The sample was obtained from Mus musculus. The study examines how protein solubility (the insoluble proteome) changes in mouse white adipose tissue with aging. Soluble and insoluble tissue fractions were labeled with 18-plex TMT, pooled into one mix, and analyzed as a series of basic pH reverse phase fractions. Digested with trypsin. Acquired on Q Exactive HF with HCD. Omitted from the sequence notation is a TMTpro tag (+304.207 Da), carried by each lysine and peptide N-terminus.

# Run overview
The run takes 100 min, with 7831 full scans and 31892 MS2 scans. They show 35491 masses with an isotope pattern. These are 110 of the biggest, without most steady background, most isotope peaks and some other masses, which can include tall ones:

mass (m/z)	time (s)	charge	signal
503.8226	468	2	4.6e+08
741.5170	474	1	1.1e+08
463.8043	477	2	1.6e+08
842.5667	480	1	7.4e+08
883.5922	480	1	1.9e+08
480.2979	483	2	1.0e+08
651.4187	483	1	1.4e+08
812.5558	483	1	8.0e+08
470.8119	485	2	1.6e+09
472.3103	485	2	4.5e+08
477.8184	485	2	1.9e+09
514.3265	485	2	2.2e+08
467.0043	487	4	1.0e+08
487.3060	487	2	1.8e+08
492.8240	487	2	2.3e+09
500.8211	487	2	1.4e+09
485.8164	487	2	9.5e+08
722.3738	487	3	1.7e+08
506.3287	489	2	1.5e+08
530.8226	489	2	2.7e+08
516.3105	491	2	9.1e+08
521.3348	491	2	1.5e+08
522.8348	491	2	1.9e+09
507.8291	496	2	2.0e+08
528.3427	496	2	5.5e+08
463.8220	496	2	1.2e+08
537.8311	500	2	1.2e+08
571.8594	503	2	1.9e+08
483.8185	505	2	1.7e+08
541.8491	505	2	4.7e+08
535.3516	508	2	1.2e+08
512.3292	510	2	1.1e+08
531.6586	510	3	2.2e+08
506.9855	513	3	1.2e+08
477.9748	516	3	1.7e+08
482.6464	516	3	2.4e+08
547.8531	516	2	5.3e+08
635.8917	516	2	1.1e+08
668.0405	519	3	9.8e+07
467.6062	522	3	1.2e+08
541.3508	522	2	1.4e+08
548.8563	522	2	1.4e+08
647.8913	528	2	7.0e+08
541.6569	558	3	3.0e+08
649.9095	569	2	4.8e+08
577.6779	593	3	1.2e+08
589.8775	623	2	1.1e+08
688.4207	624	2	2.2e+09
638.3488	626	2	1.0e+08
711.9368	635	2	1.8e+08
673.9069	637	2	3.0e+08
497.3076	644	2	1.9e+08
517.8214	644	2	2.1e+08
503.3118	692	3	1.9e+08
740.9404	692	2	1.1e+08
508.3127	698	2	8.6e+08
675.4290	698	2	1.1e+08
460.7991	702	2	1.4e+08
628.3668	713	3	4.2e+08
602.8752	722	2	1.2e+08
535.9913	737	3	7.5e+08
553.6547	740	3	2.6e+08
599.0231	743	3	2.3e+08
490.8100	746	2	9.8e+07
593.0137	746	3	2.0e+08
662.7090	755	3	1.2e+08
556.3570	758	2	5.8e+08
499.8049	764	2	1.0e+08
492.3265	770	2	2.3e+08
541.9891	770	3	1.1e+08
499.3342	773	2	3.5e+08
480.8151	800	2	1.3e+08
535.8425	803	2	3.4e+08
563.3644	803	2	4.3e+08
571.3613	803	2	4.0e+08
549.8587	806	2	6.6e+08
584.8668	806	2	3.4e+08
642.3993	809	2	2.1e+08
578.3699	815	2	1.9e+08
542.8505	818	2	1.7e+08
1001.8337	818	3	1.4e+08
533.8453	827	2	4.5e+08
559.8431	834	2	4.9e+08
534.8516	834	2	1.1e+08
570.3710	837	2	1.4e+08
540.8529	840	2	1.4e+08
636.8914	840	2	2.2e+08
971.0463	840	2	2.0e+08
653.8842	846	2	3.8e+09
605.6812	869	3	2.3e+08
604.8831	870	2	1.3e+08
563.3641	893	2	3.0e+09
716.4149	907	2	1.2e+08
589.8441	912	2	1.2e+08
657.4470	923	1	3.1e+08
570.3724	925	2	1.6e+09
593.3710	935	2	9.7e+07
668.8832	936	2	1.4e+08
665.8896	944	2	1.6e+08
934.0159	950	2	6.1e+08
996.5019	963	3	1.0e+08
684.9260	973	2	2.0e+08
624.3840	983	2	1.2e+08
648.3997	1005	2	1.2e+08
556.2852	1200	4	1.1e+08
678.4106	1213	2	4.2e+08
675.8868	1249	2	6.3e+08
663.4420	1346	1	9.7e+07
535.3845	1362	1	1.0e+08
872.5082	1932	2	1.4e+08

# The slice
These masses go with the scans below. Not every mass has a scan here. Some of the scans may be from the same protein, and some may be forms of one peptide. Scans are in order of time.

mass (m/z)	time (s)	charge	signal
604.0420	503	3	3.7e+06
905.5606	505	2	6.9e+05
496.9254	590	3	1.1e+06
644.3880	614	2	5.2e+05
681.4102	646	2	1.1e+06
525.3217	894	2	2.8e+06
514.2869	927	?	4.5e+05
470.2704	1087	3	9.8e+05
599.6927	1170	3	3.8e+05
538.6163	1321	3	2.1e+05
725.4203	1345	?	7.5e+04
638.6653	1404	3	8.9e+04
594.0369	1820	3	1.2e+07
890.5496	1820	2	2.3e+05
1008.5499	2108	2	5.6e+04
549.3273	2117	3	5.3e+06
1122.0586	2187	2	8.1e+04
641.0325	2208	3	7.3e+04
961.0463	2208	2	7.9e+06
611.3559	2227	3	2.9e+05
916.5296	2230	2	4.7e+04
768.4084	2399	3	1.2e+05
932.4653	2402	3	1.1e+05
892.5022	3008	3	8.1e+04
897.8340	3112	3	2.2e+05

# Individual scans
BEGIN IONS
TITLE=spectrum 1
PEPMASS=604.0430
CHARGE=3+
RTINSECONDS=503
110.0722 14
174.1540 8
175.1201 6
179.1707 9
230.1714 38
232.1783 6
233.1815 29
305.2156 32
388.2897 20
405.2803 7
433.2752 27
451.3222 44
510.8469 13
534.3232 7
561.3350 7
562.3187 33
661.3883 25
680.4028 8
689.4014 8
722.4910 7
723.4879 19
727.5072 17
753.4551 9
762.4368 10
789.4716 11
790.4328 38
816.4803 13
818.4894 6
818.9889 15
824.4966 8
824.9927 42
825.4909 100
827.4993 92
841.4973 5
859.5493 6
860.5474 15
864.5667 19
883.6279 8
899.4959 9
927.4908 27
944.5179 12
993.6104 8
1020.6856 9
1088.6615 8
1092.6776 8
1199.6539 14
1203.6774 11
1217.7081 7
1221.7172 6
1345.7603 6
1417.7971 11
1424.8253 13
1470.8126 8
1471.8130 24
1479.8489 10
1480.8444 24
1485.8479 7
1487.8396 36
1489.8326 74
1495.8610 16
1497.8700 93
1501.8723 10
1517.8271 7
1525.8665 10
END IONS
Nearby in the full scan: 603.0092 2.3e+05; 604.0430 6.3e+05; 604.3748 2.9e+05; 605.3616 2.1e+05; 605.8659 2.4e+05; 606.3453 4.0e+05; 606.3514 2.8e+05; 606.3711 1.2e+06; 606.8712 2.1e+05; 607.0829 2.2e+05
Candidates, best first: {"QEVEHKK": 0.99}
Peaks accounted for: 110.0722 = immonium H | 305.2156 = tag ion | 405.2803 = a(1) | 433.2752 = b(1) | 451.3222 = y(1) | 510.8469 = y(3)^2 | 534.3232 = a(2) | 562.3187 = b(2) | 661.3883 = b(3) | 680.4028 = b(6)^2 | 762.4368 = a(4) | 790.4328 = b(4) | 883.6279 = y(2) | 899.4959 = a(5) | 927.4908 = b(5) | 1020.6856 = y(3)

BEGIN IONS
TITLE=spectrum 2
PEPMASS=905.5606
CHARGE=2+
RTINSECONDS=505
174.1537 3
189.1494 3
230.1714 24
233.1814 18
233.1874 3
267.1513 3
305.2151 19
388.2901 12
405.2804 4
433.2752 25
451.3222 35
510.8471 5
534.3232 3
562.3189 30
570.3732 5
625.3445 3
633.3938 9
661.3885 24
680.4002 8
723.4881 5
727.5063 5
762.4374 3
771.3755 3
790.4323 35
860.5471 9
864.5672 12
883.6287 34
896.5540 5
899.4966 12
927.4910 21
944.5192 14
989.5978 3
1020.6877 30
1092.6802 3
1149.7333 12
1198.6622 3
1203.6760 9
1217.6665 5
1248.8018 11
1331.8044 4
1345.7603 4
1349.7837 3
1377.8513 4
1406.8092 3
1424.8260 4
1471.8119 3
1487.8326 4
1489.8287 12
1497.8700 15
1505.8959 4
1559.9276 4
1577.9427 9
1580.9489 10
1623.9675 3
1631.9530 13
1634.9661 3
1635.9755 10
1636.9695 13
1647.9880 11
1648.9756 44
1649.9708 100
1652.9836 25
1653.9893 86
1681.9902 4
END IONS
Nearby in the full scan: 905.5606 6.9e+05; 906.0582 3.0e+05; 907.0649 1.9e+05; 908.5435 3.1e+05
Same neutral mass as scan 1, at another charge and at about the same time. The peaks in common include that scan's b(2), b(3), b(4), b(5), b(6)^2, y(1), y(2) and y(3).
Candidates, best first: {"QEVEHKK": 0.99}
Peaks accounted for: 305.2151 = tag ion | 405.2804 = a(1) | 433.2752 = b(1) | 451.3222 = y(1) | 534.3232 = a(2) | 562.3189 = b(2) | 633.3938 = a(3) | 661.3885 = b(3) | 680.4002 = b(6)^2 | 762.4374 = a(4) | 790.4323 = b(4) | 883.6287 = y(2) | 896.5540 = parent-H2O^2 | 899.4966 = a(5) | 927.4910 = b(5) | 1020.6877 = y(3) | 1149.7333 = y(4) | 1248.8018 = y(5) | 1377.8513 = y(6)

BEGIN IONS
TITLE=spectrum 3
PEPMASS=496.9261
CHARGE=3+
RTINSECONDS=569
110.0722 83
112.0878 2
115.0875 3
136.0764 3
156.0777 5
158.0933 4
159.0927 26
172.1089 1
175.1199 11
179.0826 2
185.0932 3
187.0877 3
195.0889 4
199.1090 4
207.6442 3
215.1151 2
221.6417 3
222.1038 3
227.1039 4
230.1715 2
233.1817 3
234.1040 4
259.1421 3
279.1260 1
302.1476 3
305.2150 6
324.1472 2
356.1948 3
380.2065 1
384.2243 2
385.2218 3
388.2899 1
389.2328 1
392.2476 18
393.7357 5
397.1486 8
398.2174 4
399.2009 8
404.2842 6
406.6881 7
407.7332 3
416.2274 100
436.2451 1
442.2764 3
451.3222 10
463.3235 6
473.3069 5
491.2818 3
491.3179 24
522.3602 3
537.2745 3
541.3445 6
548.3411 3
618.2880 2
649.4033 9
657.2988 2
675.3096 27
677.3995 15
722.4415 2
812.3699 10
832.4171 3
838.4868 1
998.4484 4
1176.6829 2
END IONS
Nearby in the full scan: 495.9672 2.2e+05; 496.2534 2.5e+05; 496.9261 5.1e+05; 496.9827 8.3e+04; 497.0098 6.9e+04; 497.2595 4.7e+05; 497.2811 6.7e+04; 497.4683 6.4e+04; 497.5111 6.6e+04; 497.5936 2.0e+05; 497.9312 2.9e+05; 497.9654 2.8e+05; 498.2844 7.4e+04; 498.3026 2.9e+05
Candidates, best first: {"SVWHGSDPSGR": 0.99}
Peaks accounted for: 110.0722 = immonium H | 112.0878 = immonium R-NH3 | 158.0933 = y(1)-NH3 | 159.0927 = immonium W | 175.1199 = y(1) | 185.0932 = int. PS | 195.0889 = int. HG | 215.1151 = y(2)-NH3 | 302.1476 = y(3)-NH3 | 305.2150 = tag ion | 324.1472 = int. WH | 392.2476 = b(1) | 397.1486 = int. HGSD | 398.2174 = y(4)-H2O | 399.2009 = y(4)-NH3 | 406.6881 = y(8)^2 | 407.7332 = b(4)^2 | 416.2274 = y(4) | 436.2451 = b(5)^2 | 463.3235 = a(2) | 473.3069 = b(2)-H2O | 491.3179 = b(2) | 537.2745 = b(7)^2 | 618.2880 = y(6) | 649.4033 = a(3) | 657.2988 = y(7)-H2O | 675.3096 = y(7) | 677.3995 = b(3) | 812.3699 = y(8) | 998.4484 = y(9)

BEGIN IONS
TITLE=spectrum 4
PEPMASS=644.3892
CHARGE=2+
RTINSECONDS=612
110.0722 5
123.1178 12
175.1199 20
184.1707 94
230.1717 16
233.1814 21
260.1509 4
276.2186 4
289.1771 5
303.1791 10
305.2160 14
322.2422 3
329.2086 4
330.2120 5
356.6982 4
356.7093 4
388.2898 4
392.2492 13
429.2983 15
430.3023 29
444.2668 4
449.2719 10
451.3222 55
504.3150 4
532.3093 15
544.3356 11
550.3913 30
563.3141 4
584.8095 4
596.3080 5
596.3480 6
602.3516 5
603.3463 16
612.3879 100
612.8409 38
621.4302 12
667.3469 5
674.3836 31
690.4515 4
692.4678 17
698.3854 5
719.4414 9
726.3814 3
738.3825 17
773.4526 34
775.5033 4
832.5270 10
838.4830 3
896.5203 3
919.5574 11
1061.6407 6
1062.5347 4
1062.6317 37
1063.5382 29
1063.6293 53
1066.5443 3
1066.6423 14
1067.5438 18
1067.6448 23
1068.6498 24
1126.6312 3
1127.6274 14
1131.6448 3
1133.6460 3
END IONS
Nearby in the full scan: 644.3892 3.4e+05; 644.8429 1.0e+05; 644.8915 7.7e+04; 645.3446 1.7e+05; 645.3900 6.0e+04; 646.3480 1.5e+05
Candidates, best first: {"SGM[Oxidation]AAVK": 0.99}
Peaks accounted for: 305.2160 = tag ion | 392.2492 = b(1) | 449.2719 = b(2) | 451.3222 = y(1) | 532.3093 = b(3)-CH4SO | 550.3913 = y(2) | 596.3080 = b(3) | 603.3463 = b(4)-CH4SO | 612.3879 = parent-CH4SO^2 | 621.4302 = y(3) | 667.3469 = b(4) | 674.3836 = b(5)-CH4SO | 692.4678 = y(4) | 738.3825 = b(5) | 773.4526 = b(6)-CH4SO | 775.5033 = y(5)-CH4SO | 832.5270 = y(6)-CH4SO | 896.5203 = y(6)

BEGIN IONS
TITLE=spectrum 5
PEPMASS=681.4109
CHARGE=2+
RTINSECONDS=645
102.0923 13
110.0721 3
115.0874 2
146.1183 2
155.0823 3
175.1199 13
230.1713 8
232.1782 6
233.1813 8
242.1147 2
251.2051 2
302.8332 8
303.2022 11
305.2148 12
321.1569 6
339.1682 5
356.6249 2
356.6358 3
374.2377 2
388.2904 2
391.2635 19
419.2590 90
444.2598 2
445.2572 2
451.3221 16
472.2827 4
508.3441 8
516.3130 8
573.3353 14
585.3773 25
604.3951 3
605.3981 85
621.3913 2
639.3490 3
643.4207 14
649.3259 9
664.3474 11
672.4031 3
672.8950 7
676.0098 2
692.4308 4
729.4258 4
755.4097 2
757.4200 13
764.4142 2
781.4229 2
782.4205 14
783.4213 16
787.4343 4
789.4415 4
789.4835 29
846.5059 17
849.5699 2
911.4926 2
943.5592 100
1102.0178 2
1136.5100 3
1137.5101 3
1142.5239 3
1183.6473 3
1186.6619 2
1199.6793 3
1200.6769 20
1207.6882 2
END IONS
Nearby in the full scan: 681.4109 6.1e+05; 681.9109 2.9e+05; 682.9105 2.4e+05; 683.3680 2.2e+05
Candidates, best first: {"NPGPSPGK": 0.99}
Peaks accounted for: 155.0823 = int. PG | 242.1147 = int. GPS | 305.2148 = tag ion | 339.1682 = int. PGPS | 391.2635 = a(1) | 419.2590 = b(1) | 451.3221 = y(1) | 472.2827 = y(7)^2 | 508.3441 = y(2) | 516.3130 = b(2) | 573.3353 = b(3) | 605.3981 = y(3) | 672.4031 = parent-H2O^2 | 672.8950 = parent-NH3^2 | 692.4308 = y(4) | 729.4258 = a(5) | 757.4200 = b(5) | 789.4835 = y(5) | 846.5059 = y(6) | 911.4926 = b(7) | 943.5592 = y(7)

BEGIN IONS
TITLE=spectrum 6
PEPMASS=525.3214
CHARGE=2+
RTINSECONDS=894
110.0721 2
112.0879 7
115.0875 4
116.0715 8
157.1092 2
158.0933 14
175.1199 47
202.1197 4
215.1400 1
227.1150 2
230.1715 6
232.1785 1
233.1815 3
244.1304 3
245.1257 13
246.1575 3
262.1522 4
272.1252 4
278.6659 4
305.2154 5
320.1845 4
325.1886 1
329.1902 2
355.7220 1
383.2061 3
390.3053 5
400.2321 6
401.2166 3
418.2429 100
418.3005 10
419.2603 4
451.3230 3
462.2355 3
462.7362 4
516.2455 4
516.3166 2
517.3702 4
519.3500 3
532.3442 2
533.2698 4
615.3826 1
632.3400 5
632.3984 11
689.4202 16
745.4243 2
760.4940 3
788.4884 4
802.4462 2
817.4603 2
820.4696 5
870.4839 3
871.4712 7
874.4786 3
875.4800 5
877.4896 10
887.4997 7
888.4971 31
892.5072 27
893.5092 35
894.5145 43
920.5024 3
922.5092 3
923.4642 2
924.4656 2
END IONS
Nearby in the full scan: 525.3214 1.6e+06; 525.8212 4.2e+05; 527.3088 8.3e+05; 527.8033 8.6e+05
Candidates, best first: {"LVDGVSR": 0.99}
Peaks accounted for: 112.0879 = immonium R-NH3 | 157.1092 = y(1)-H2O | 158.0933 = y(1)-NH3 | 175.1199 = y(1) | 244.1304 = int. GVS | 245.1257 = y(2)-NH3 | 262.1522 = y(2) | 272.1252 = int. VDG | 305.2154 = tag ion | 390.3053 = a(1) | 400.2321 = y(4)-H2O | 401.2166 = y(4)-NH3 | 418.2429 = y(4) | 418.3005 = b(1) | 516.2455 = y(5)-NH3 | 516.3166 = parent-H2O^2 | 517.3702 = b(2) | 533.2698 = y(5) | 632.3400 = y(6) | 632.3984 = b(3) | 689.4202 = b(4) | 760.4940 = a(5) | 788.4884 = b(5)

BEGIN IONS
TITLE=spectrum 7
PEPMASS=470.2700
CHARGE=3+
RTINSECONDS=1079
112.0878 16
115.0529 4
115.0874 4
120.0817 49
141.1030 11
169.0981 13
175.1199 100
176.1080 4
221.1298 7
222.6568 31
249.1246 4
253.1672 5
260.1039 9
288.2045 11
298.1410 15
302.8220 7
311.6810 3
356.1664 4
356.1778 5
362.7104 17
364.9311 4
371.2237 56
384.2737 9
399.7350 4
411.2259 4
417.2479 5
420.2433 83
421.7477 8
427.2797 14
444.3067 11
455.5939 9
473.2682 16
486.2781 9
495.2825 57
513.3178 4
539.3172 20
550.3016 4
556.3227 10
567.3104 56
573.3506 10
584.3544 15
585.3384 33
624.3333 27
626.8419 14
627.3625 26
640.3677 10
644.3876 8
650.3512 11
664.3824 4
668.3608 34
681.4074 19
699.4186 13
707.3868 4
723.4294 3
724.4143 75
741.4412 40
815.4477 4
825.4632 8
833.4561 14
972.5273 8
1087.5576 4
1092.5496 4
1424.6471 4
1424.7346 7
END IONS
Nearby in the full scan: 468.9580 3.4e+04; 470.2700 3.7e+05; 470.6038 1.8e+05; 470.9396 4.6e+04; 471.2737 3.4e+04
Candidates, best first: {"DFTPAELRR": 0.99}
Peaks accounted for: 112.0878 = immonium R-NH3 | 120.0817 = immonium F | 141.1030 = int. PA-CO | 169.0981 = int. PA | 175.1199 = y(1) | 221.1298 = int. FT-CO | 222.6568 = y(3)^2 | 249.1246 = int. FT | 298.1410 = int. PAE | 362.7104 = y(6)-NH3^2 | 371.2237 = y(6)^2 | 411.2259 = int. PAEL | 420.2433 = b(1) | 421.7477 = y(7)^2 | 427.2797 = y(3)-NH3 | 444.3067 = y(3) | 486.2781 = y(8)-H2O^2 | 495.2825 = y(8)^2 | 539.3172 = a(2) | 556.3227 = y(4)-NH3 | 567.3104 = b(2) | 573.3506 = y(4) | 627.3625 = y(5)-NH3 | 640.3677 = a(3) | 644.3876 = y(5) | 650.3512 = b(3)-H2O | 668.3608 = b(3) | 723.4294 = y(6)-H2O | 724.4143 = y(6)-NH3 | 741.4412 = y(6) | 825.4632 = y(7)-NH3 | 972.5273 = y(8)-NH3

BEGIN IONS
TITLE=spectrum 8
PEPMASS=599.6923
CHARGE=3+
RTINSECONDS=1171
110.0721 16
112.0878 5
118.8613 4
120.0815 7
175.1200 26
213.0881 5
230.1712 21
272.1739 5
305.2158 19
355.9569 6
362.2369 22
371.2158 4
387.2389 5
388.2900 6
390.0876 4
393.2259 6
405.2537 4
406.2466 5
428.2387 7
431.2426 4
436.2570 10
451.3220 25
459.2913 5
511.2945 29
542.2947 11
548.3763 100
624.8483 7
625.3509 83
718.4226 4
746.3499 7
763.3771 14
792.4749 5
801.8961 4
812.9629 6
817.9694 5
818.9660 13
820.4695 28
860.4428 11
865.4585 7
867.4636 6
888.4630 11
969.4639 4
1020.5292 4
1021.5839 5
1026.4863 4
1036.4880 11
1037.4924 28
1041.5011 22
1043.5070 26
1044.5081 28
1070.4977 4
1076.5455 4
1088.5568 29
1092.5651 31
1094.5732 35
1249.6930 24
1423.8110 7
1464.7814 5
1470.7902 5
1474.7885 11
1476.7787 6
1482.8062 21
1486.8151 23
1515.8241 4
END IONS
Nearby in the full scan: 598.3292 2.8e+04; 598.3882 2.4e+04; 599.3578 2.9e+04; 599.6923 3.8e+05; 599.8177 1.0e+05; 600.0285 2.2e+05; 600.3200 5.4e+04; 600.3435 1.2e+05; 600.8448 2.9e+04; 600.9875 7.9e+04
Candidates, best first: {"GPPPRPDLDPK": 0.99}
Peaks accounted for: 112.0878 = immonium R-NH3 | 305.2158 = tag ion | 362.2369 = b(1) | 405.2537 = b(5)^2 | 451.3220 = y(1) | 459.2913 = b(2) | 511.2945 = b(7)^2 | 548.3763 = y(2) | 625.3509 = b(9)^2 | 718.4226 = y(10)^2 | 792.4749 = b(5)-NH3 | 1021.5839 = b(7) | 1249.6930 = b(9)

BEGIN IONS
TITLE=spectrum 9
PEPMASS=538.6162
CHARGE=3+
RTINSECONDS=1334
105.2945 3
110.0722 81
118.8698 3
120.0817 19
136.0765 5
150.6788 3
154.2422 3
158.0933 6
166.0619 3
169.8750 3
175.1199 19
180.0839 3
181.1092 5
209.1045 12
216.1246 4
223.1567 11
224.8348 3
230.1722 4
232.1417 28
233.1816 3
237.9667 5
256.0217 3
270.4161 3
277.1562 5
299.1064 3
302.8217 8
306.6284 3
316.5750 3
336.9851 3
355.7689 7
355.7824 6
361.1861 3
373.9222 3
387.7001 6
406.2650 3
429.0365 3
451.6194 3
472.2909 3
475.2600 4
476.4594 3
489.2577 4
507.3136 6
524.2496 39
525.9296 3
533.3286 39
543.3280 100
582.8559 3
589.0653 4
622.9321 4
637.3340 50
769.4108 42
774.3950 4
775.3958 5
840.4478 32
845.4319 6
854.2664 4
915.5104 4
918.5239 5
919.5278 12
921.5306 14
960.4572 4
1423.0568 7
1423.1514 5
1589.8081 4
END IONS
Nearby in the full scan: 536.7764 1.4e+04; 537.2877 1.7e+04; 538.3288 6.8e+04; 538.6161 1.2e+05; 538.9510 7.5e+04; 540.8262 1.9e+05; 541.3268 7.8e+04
Candidates, best first: {"TTFDAHIYEGR": 0.99}
Peaks accounted for: 110.0722 = immonium H | 120.0817 = immonium F | 136.0765 = immonium Y | 158.0933 = y(1)-NH3 | 175.1199 = y(1) | 181.1092 = int. AH-CO | 209.1045 = int. AH | 232.1417 = y(2) | 277.1562 = int. IY | 361.1861 = y(3) | 387.7001 = y(6)^2 | 406.2650 = b(1) | 489.2577 = b(6)^2 | 507.3136 = b(2) | 524.2496 = y(4) | 637.3340 = y(5) | 769.4108 = b(4) | 774.3950 = y(6) | 840.4478 = b(5) | 845.4319 = y(7) | 960.4572 = y(8)

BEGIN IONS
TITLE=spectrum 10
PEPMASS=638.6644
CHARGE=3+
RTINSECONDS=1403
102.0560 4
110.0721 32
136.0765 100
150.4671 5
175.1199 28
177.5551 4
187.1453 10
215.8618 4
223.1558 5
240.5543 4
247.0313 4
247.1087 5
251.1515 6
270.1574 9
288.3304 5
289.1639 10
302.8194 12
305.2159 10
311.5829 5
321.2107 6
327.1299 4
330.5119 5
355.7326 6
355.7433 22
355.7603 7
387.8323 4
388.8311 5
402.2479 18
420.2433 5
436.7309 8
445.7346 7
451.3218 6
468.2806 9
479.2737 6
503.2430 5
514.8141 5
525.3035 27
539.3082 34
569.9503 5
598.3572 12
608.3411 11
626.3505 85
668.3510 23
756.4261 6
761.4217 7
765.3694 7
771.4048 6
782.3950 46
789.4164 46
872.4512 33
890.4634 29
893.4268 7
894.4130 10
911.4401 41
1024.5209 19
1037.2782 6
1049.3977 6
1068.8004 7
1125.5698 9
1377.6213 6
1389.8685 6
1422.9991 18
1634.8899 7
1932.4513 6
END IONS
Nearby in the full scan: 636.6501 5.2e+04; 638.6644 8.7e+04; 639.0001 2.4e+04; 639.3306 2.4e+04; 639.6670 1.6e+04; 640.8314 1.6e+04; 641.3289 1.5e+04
Candidates, best first: {"YGTYTLENEHLNR": 0.99}
Peaks accounted for: 102.0560 = immonium E | 110.0721 = immonium H | 136.0765 = immonium Y | 175.1199 = y(1) | 223.1558 = int. HL-CO | 251.1515 = int. HL | 270.1574 = y(4)^2 | 289.1639 = y(2) | 305.2159 = tag ion | 402.2479 = y(3) | 468.2806 = b(1) | 525.3035 = b(2) | 539.3082 = y(4) | 598.3572 = a(3) | 608.3411 = b(3)-H2O | 626.3505 = b(3) | 668.3510 = y(5) | 761.4217 = a(4) | 765.3694 = y(6)-NH3 | 771.4048 = b(4)-H2O | 782.3950 = y(6) | 789.4164 = b(4) | 872.4512 = b(5)-H2O | 890.4634 = b(5) | 893.4268 = y(7)-H2O | 894.4130 = y(7)-NH3 | 911.4401 = y(7) | 1024.5209 = y(8) | 1125.5698 = y(9)

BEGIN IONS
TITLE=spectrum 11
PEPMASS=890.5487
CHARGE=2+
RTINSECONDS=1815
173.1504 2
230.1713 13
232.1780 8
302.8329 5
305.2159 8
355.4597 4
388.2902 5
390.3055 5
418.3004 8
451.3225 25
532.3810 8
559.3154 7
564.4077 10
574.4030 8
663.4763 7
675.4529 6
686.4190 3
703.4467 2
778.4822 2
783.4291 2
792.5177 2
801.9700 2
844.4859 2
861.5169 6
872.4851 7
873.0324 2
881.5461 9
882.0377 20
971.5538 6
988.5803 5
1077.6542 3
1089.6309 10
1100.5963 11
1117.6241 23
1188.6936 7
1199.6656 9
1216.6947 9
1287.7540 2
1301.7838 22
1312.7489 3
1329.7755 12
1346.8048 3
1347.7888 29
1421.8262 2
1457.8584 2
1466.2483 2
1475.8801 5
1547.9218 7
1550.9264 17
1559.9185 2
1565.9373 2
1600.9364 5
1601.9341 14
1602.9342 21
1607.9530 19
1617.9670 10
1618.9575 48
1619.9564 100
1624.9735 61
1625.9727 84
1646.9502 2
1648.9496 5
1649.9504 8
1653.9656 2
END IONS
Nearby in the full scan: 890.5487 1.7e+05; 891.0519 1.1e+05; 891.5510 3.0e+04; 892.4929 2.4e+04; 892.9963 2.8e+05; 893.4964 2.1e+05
Candidates, best first: {"IREGEVEVLK": 0.99}
Peaks accounted for: 305.2159 = tag ion | 390.3055 = a(1) | 418.3004 = b(1) | 451.3225 = y(1) | 559.3154 = b(7)^2 | 564.4077 = y(2) | 574.4030 = b(2) | 663.4763 = y(3) | 675.4529 = a(3) | 686.4190 = b(3)-NH3 | 703.4467 = b(3) | 792.5177 = y(4) | 872.4851 = b(5)-NH3 | 881.5461 = parent-H2O^2 | 882.0377 = parent-NH3^2 | 971.5538 = b(6)-NH3 | 988.5803 = b(6) | 1077.6542 = y(7) | 1089.6309 = a(7) | 1100.5963 = b(7)-NH3 | 1117.6241 = b(7) | 1188.6936 = y(8)-H2O | 1199.6656 = b(8)-NH3 | 1216.6947 = b(8) | 1301.7838 = a(9) | 1312.7489 = b(9)-NH3 | 1329.7755 = b(9)

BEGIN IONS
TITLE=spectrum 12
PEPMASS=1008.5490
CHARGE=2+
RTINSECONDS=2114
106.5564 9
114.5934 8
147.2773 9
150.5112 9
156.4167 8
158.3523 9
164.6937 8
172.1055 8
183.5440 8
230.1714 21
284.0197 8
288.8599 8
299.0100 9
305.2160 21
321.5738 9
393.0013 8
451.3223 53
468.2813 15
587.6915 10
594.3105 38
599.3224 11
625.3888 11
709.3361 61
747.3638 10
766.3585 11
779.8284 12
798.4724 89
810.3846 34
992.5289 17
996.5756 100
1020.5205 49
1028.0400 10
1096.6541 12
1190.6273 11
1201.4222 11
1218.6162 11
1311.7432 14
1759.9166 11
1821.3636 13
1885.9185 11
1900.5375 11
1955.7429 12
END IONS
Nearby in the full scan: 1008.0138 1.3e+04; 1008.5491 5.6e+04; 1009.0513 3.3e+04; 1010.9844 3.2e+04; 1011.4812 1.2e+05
Candidates, best first: {"SSDDTPLPTPSYK": 0.99}
Peaks accounted for: 305.2160 = tag ion | 451.3223 = y(1) | 594.3105 = b(3) | 709.3361 = b(4) | 798.4724 = y(4) | 810.3846 = b(5) | 992.5289 = a(7) | 996.5756 = y(6) | 1020.5205 = b(7) | 1190.6273 = a(9) | 1218.6162 = b(9)

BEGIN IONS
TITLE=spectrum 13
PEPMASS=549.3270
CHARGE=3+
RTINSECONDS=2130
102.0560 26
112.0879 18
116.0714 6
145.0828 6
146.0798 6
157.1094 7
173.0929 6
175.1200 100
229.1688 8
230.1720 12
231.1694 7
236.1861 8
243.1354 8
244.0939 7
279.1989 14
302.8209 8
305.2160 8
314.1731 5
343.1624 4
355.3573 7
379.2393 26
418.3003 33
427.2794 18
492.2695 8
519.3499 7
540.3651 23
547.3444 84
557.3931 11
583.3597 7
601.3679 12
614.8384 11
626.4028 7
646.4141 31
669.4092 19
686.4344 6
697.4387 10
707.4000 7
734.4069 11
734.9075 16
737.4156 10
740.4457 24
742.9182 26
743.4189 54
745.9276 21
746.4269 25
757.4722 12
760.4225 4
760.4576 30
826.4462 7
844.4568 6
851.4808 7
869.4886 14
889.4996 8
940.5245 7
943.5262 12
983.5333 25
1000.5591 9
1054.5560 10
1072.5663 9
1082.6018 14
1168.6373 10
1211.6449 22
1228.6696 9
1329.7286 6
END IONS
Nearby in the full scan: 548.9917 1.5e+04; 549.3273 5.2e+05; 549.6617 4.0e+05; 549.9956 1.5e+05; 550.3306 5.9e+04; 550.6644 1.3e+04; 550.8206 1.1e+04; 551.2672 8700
Candidates, best first: {"LEVNEAELLRR": 0.99}
Peaks accounted for: 102.0560 = immonium E | 112.0879 = immonium R-NH3 | 157.1094 = y(1)-H2O | 175.1200 = y(1) | 243.1354 = int. EL | 244.0939 = int. NE | 279.1989 = y(4)^2 | 305.2160 = tag ion | 314.1731 = int. AEL | 343.1624 = int. EVN | 379.2393 = y(6)^2 | 418.3003 = b(1) | 427.2794 = y(3)-NH3 | 492.2695 = y(8)-NH3^2 | 519.3499 = a(2) | 540.3651 = y(4)-NH3 | 547.3444 = b(2) | 557.3931 = y(4) | 614.8384 = y(10)^2 | 646.4141 = b(3) | 669.4092 = y(5)-NH3 | 686.4344 = y(5) | 740.4457 = y(6)-NH3 | 757.4722 = y(6) | 760.4576 = b(4) | 869.4886 = y(7)-NH3 | 889.4996 = b(5) | 983.5333 = y(8)-NH3 | 1000.5591 = y(8) | 1082.6018 = y(9)-NH3 | 1211.6449 = y(10)-NH3 | 1228.6696 = y(10)

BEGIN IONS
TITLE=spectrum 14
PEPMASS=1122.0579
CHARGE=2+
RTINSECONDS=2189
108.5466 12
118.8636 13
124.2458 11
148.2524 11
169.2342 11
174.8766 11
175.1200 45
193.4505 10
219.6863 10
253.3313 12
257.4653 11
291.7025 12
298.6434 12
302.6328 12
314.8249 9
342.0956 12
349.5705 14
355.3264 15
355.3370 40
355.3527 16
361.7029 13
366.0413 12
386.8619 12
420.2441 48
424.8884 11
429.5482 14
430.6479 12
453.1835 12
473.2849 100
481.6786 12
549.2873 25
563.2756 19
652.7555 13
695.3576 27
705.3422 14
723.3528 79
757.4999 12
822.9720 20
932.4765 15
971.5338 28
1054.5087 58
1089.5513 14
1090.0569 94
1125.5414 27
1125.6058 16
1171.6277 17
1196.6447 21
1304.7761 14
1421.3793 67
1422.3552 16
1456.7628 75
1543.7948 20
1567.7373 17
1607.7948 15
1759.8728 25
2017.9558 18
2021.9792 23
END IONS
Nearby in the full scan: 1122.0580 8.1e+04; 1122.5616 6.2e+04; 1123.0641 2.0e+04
Candidates, best first: {"DESSPYAAM[Oxidation]LAAQDVAQR": 0.99}
Peaks accounted for: 175.1200 = y(1) | 420.2441 = b(1) | 453.1835 = int. YAAM[Oxidation] | 473.2849 = y(4) | 549.2873 = b(2) | 695.3576 = a(4) | 705.3422 = b(4)-H2O | 723.3528 = b(4) | 971.5338 = y(9) | 1054.5087 = b(7) | 1090.0569 = parent-CH4SO^2 | 1125.5414 = b(8) | 1125.6058 = y(11)-CH4SO | 1196.6447 = y(12)-CH4SO | 1456.7628 = y(14)-CH4SO | 1543.7948 = y(15)-CH4SO | 1607.7948 = y(15) | 1759.8728 = y(17)-CH4SO

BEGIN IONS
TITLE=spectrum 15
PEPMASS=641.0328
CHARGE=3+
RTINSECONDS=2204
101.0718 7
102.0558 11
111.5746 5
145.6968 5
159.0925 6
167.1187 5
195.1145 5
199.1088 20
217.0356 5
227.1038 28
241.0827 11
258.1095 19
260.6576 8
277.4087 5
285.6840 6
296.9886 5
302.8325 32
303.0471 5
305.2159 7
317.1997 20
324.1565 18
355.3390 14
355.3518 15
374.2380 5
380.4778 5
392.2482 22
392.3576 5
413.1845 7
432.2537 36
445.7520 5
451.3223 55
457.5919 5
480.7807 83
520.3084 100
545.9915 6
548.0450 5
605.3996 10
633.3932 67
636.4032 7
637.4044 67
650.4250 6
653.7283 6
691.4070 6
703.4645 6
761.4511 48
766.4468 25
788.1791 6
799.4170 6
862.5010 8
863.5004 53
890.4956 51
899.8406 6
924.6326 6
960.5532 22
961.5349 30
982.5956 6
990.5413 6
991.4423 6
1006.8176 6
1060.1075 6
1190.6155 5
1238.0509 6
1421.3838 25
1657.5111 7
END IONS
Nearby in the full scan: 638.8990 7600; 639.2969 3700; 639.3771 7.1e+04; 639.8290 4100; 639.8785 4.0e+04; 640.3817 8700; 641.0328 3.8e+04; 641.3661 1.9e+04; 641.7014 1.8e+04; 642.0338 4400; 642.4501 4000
Candidates, best first: {"SQLQEAPPEWK": 0.99}
Peaks accounted for: 101.0718 = immonium Q | 102.0558 = immonium E | 159.0925 = immonium W | 167.1187 = int. PP-CO | 195.1145 = int. PP | 199.1088 = int. PE-CO | 227.1038 = int. PE | 258.1095 = int. QE | 305.2159 = tag ion | 324.1565 = int. PPE | 392.2482 = b(1) | 413.1845 = int. PEW | 432.2537 = y(4)^2 | 451.3223 = y(1) | 480.7807 = y(5)^2 | 520.3084 = b(2) | 605.3996 = a(3) | 633.3932 = b(3) | 637.4044 = y(2) | 761.4511 = b(4) | 766.4468 = y(3) | 862.5010 = a(5) | 863.5004 = y(4) | 890.4956 = b(5) | 960.5532 = y(5) | 961.5349 = b(6)

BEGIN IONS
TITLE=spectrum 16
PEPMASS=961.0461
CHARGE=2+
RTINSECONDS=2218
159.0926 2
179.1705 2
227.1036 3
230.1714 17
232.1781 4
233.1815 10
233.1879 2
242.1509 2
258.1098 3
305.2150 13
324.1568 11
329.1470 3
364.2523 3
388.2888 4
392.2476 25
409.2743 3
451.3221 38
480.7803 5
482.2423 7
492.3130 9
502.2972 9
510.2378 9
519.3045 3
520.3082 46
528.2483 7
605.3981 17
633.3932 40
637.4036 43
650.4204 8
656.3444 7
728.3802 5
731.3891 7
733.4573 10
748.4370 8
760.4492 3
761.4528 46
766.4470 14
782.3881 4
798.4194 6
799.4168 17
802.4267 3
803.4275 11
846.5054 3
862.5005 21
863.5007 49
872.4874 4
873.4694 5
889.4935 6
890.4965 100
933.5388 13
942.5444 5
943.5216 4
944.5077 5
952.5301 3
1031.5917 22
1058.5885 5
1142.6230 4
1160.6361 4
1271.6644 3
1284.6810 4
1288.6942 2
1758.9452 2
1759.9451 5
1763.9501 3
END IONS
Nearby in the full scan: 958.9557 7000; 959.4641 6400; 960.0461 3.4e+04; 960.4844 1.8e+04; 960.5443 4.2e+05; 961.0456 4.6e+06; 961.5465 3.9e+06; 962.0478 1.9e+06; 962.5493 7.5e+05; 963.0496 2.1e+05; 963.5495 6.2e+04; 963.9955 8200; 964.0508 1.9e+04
The same neutral mass as scan 15, in a different charge state and at about the same time. The peaks in common include scan 15's b(3), b(4), b(5), y(1), y(2), y(3), y(4) and y(5)^2.
Candidates, best first: {"SQLQEAPPEWK": 0.99}
Peaks accounted for: 159.0926 = immonium W | 227.1036 = int. PE | 242.1509 = int. QL | 258.1098 = int. QE | 305.2150 = tag ion | 324.1568 = int. PPE | 329.1470 = int. QEA | 364.2523 = a(1) | 392.2476 = b(1) | 451.3221 = y(1) | 480.7803 = y(5)^2 | 492.3130 = a(2) | 502.2972 = b(2)-H2O | 510.2378 = int. PPEW | 520.3082 = b(2) | 605.3981 = a(3) | 633.3932 = b(3) | 637.4036 = y(2) | 733.4573 = a(4) | 748.4370 = y(3)-H2O | 761.4528 = b(4) | 766.4470 = y(3) | 862.5005 = a(5) | 863.5007 = y(4) | 872.4874 = b(5)-H2O | 873.4694 = b(5)-NH3 | 890.4965 = b(5) | 942.5444 = y(5)-H2O | 943.5216 = b(6)-H2O | 944.5077 = b(6)-NH3 | 952.5301 = parent-NH3^2 | 1031.5917 = y(6) | 1058.5885 = b(7) | 1142.6230 = y(7)-H2O | 1160.6361 = y(7) | 1271.6644 = y(8)-NH3 | 1284.6810 = b(9) | 1288.6942 = y(8)

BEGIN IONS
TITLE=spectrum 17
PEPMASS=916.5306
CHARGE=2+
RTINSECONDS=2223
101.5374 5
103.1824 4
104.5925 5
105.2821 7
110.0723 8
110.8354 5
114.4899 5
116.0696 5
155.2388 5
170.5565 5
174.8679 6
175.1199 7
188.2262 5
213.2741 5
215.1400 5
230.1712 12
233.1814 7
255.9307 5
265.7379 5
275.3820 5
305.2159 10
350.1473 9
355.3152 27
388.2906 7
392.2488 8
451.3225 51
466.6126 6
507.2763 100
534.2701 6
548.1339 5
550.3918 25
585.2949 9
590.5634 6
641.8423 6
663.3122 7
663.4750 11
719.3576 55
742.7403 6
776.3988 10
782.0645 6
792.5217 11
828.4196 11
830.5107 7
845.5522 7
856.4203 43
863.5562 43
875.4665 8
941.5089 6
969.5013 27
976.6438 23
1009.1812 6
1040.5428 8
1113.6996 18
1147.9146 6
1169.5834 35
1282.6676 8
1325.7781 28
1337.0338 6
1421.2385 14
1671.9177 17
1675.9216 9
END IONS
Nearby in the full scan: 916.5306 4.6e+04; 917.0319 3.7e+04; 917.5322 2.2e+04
Candidates, best first: {"SDPDHLAELVK": 0.99}
Peaks accounted for: 110.0723 = immonium H | 305.2159 = tag ion | 350.1473 = int. PDH | 392.2488 = b(1) | 451.3225 = y(1) | 507.2763 = b(2) | 534.2701 = int. PDHLA | 550.3918 = y(2) | 585.2949 = b(8)^2 | 641.8423 = b(9)^2 | 663.3122 = int. PDHLAE | 663.4750 = y(3) | 719.3576 = b(4) | 792.5217 = y(4) | 828.4196 = a(5) | 845.5522 = y(5)-H2O | 856.4203 = b(5) | 863.5562 = y(5) | 941.5089 = a(6) | 969.5013 = b(6) | 976.6438 = y(6) | 1040.5428 = b(7) | 1113.6996 = y(7) | 1169.5834 = b(8) | 1282.6676 = b(9) | 1325.7781 = y(9)

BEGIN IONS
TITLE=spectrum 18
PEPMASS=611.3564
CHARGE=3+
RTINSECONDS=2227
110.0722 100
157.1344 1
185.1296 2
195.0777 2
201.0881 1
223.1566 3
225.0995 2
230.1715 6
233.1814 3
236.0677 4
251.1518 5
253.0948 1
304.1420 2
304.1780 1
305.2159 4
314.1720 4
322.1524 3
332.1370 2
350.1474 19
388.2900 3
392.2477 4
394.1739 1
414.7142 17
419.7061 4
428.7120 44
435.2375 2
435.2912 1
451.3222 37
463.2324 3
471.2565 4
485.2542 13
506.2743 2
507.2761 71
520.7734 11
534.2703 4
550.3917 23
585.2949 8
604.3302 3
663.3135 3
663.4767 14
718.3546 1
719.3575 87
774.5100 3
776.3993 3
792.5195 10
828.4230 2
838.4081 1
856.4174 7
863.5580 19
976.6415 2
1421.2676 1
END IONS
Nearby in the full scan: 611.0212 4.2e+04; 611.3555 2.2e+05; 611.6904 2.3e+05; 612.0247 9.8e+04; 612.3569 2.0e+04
The same neutral mass as scan 17, in a different charge state and at about the same time. The peaks in common include scan 17's b(5), b(8)^2, y(1), y(2), y(3), y(4), y(5) and y(6).
Candidates, best first: {"SDPDHLAELVK": 0.99}
Peaks accounted for: 110.0722 = immonium H | 157.1344 = int. LA-CO | 185.1296 = int. LA | 201.0881 = int. AE | 223.1566 = int. HL-CO | 225.0995 = int. DH-CO | 251.1518 = int. HL | 253.0948 = int. DH | 305.2159 = tag ion | 314.1720 = int. LAE | 350.1474 = int. PDH | 392.2477 = b(1) | 419.7061 = b(5)-H2O^2 | 428.7120 = b(5)^2 | 451.3222 = y(1) | 463.2324 = int. PDHL | 485.2542 = b(6)^2 | 507.2761 = b(2) | 520.7734 = b(7)^2 | 534.2703 = int. PDHLA | 550.3917 = y(2) | 585.2949 = b(8)^2 | 604.3302 = b(3) | 663.3135 = int. PDHLAE | 663.4767 = y(3) | 719.3575 = b(4) | 774.5100 = y(4)-H2O | 792.5195 = y(4) | 828.4230 = a(5) | 838.4081 = b(5)-H2O | 856.4174 = b(5) | 863.5580 = y(5) | 976.6415 = y(6)

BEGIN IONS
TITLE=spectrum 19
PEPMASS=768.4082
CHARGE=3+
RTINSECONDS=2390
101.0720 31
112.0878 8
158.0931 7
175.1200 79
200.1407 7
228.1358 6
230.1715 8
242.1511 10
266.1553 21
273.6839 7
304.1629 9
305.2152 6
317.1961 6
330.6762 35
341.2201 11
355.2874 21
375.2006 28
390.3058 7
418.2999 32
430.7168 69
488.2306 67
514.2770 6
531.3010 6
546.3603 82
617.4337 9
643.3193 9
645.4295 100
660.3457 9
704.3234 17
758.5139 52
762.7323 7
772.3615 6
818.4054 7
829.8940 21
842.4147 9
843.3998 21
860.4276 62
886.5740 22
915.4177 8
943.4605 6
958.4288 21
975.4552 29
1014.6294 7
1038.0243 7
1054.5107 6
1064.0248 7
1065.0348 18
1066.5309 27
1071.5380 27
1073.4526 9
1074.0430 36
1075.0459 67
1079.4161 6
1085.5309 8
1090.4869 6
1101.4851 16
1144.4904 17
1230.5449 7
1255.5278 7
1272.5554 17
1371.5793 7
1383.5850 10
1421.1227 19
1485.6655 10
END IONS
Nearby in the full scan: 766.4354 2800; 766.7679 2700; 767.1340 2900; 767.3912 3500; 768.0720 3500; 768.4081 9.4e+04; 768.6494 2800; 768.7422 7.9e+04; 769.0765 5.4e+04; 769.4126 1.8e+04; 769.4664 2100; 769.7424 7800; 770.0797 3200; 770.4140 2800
Candidates, best first: {"IQVLQQQADDAEERAER": 0.99}
Peaks accounted for: 101.0720 = immonium Q | 112.0878 = immonium R-NH3 | 158.0931 = y(1)-NH3 | 175.1200 = y(1) | 200.1407 = int. QV-CO | 228.1358 = int. QV | 242.1511 = int. LQ | 266.1553 = y(4)^2 | 304.1629 = y(2) | 305.2152 = tag ion | 330.6762 = y(5)^2 | 341.2201 = int. QVL | 375.2006 = y(3) | 390.3058 = a(1) | 418.2999 = b(1) | 430.7168 = y(7)^2 | 488.2306 = y(8)^2 | 514.2770 = y(4)-NH3 | 531.3010 = y(4) | 546.3603 = b(2) | 617.4337 = a(3) | 643.3193 = y(5)-NH3 | 645.4295 = b(3) | 660.3457 = y(5) | 758.5139 = b(4) | 762.7323 = parent-NH3^3 | 772.3615 = y(6)-NH3 | 829.8940 = y(14)^2 | 842.4147 = y(7)-H2O | 843.3998 = y(7)-NH3 | 860.4276 = y(7) | 886.5740 = b(5) | 943.4605 = y(16)^2 | 958.4288 = y(8)-NH3 | 975.4552 = y(8) | 1014.6294 = b(6) | 1073.4526 = y(9)-NH3 | 1090.4869 = y(9) | 1144.4904 = y(10)-NH3 | 1272.5554 = y(11)-NH3

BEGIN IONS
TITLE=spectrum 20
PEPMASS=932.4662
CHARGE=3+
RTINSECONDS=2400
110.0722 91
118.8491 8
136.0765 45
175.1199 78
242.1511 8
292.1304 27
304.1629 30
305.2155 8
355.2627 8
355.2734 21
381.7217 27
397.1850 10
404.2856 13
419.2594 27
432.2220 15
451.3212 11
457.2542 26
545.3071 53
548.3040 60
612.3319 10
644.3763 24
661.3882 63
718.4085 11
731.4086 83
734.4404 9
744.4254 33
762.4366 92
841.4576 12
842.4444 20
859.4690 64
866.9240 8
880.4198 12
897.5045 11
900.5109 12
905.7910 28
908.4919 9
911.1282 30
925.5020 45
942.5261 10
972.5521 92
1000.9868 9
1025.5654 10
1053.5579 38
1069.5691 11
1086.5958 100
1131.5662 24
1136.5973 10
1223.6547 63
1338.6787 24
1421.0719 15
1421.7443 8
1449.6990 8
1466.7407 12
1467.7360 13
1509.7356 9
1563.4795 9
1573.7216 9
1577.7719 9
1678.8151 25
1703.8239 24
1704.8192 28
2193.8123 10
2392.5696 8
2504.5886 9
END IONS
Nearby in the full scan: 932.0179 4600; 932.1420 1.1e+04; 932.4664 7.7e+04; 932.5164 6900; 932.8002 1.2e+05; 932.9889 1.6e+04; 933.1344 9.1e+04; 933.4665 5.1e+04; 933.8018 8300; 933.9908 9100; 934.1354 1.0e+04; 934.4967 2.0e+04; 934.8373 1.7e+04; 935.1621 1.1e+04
Candidates, best first: {"NELTYQM[Oxidation]EQDHNLQSVLQER": 0.99}
Peaks accounted for: 110.0722 = immonium H | 136.0765 = immonium Y | 175.1199 = y(1) | 242.1511 = int. LQ | 292.1304 = int. YQ | 304.1629 = y(2) | 305.2155 = tag ion | 419.2594 = b(1) | 432.2220 = y(3) | 545.3071 = y(4) | 548.3040 = b(2) | 612.3319 = y(10)^2 | 644.3763 = y(5) | 661.3882 = b(3) | 731.4086 = y(6) | 734.4404 = a(4) | 744.4254 = b(4)-H2O | 762.4366 = b(4) | 841.4576 = y(7)-H2O | 842.4444 = y(7)-NH3 | 859.4690 = y(7) | 897.5045 = a(5) | 911.1282 = parent-CH4SO^3 | 925.5020 = b(5) | 972.5521 = y(8) | 1025.5654 = a(6) | 1053.5579 = b(6) | 1069.5691 = y(9)-NH3 | 1086.5958 = y(9) | 1136.5973 = b(7)-CH4SO | 1223.6547 = y(10) | 1338.6787 = y(11) | 1466.7407 = y(12) | 1467.7360 = y(12)+i | 1577.7719 = y(13)-H2O | 1678.8151 = y(14)-CH4SO

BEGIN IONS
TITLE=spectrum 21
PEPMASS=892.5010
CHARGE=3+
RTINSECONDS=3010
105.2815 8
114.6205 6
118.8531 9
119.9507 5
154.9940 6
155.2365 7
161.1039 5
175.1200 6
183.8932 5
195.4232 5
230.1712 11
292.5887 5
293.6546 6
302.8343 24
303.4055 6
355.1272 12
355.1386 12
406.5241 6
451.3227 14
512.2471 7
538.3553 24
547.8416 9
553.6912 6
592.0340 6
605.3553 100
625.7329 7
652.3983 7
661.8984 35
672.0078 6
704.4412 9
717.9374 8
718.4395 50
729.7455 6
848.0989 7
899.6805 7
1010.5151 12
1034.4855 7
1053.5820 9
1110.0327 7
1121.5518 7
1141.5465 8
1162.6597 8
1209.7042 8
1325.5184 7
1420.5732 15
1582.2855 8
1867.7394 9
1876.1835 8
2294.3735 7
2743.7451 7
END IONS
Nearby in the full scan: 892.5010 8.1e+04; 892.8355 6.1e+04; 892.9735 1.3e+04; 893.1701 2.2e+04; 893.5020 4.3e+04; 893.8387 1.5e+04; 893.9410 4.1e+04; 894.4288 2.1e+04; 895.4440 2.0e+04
Candidates, best first: {"KLEDDILVMDDQNSK": 0.99}
Peaks accounted for: 451.3227 = y(1) | 538.3553 = y(2) | 547.8416 = b(4)^2 | 605.3553 = b(5)^2 | 652.3983 = y(3) | 661.8984 = b(6)^2 | 718.4395 = b(7)^2 | 1010.5151 = y(6) | 1141.5465 = y(7) | 1209.7042 = b(5)

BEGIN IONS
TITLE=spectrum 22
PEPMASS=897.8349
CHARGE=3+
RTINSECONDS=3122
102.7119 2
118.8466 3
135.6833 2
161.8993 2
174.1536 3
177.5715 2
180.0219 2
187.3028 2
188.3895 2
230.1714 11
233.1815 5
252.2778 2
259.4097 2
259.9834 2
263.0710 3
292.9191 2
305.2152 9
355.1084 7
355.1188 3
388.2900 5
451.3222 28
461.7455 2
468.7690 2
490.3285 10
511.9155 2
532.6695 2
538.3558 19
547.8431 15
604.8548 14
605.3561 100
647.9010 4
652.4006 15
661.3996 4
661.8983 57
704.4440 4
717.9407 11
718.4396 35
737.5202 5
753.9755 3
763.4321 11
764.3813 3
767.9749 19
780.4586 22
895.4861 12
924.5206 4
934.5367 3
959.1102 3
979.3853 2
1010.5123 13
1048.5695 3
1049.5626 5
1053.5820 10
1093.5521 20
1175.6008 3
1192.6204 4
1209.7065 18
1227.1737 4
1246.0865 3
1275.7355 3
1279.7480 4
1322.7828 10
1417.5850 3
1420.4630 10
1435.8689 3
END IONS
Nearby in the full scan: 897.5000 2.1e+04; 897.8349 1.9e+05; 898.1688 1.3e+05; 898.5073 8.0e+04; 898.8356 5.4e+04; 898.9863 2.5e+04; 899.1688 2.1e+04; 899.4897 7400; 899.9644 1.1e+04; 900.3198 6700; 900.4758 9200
Against scan 21, this peptide measures about 16.00 Da heavier. Shared peaks include that scan's b(5), b(5)^2, b(6)^2, b(7)^2, y(1), y(2), y(3) and y(6).
Candidates, best first: {"KLEDDILVM[Oxidation]DDQNSK": 0.99}
Peaks accounted for: 263.0710 = int. M[Oxidation]D | 305.2152 = tag ion | 451.3222 = y(1) | 490.3285 = b(3)^2 | 538.3558 = y(2) | 547.8431 = b(4)^2 | 605.3561 = b(5)^2 | 652.4006 = y(3) | 661.8983 = b(6)^2 | 718.4396 = b(7)^2 | 737.5202 = b(1) | 763.4321 = y(4)-NH3 | 767.9749 = b(8)^2 | 780.4586 = y(4) | 895.4861 = y(5) | 1010.5123 = y(6) | 1093.5521 = y(7)-CH4SO | 1192.6204 = y(8)-CH4SO | 1209.7065 = b(5) | 1322.7828 = b(6) | 1435.8689 = b(7)

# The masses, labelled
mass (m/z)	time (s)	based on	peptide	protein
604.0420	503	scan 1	QEVEHKK	Myh11
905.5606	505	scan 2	QEVEHKK	Myh11
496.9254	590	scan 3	SVWHGSDPSGR	Col18a1
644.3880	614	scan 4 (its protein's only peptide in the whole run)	SGM[Oxidation]AAVK	Dnajc10 (rests on one peptide)
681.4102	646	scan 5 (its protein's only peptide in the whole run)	NPGPSPGK	Atrx (rests on one peptide)
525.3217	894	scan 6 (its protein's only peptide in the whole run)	LVDGVSR	Cd163 (rests on one peptide)
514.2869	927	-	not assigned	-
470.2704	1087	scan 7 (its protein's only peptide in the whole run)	DFTPAELRR	Pgrmc1 (rests on one peptide)
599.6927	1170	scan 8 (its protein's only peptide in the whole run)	GPPPRPDLDPK	Tapbp (rests on one peptide)
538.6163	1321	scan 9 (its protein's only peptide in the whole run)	TTFDAHIYEGR	Prkcd (rests on one peptide)
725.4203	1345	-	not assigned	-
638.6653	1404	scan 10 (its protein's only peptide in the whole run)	YGTYTLENEHLNR	Vti1b (rests on one peptide)
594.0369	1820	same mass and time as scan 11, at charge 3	IREGEVEVLK	Cavin1
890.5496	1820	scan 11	IREGEVEVLK	Cavin1
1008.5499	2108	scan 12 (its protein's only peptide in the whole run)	SSDDTPLPTPSYK	Dhx38 (rests on one peptide)
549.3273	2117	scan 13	LEVNEAELLRR	Cavin1
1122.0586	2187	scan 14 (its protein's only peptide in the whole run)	DESSPYAAM[Oxidation]LAAQDVAQR	Rps14 (rests on one peptide)
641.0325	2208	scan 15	SQLQEAPPEWK	Fga
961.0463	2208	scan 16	SQLQEAPPEWK	Fga
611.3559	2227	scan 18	SDPDHLAELVK	Myo6
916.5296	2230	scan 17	SDPDHLAELVK	Myo6
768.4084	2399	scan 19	IQVLQQQADDAEERAER	Tpm3 (or a close relative)
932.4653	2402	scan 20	NELTYQM[Oxidation]EQDHNLQSVLQER	Dhx9
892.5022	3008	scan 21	KLEDDILVMDDQNSK	Myh11
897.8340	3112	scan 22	KLEDDILVM[Oxidation]DDQNSK	Myh11

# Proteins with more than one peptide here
- Scans 1, 2, 21 and 22: 2 peptides of Myosin-11 (Myh11, O08638). These scans cover residues 982-996 and 1248-1254 of its 1972 residues.
- Scans 11 and 13: 2 peptides of Caveolae-associated protein 1 (Cavin1, O54724). These scans cover residues 140-150 and 330-339 of its 392 residues.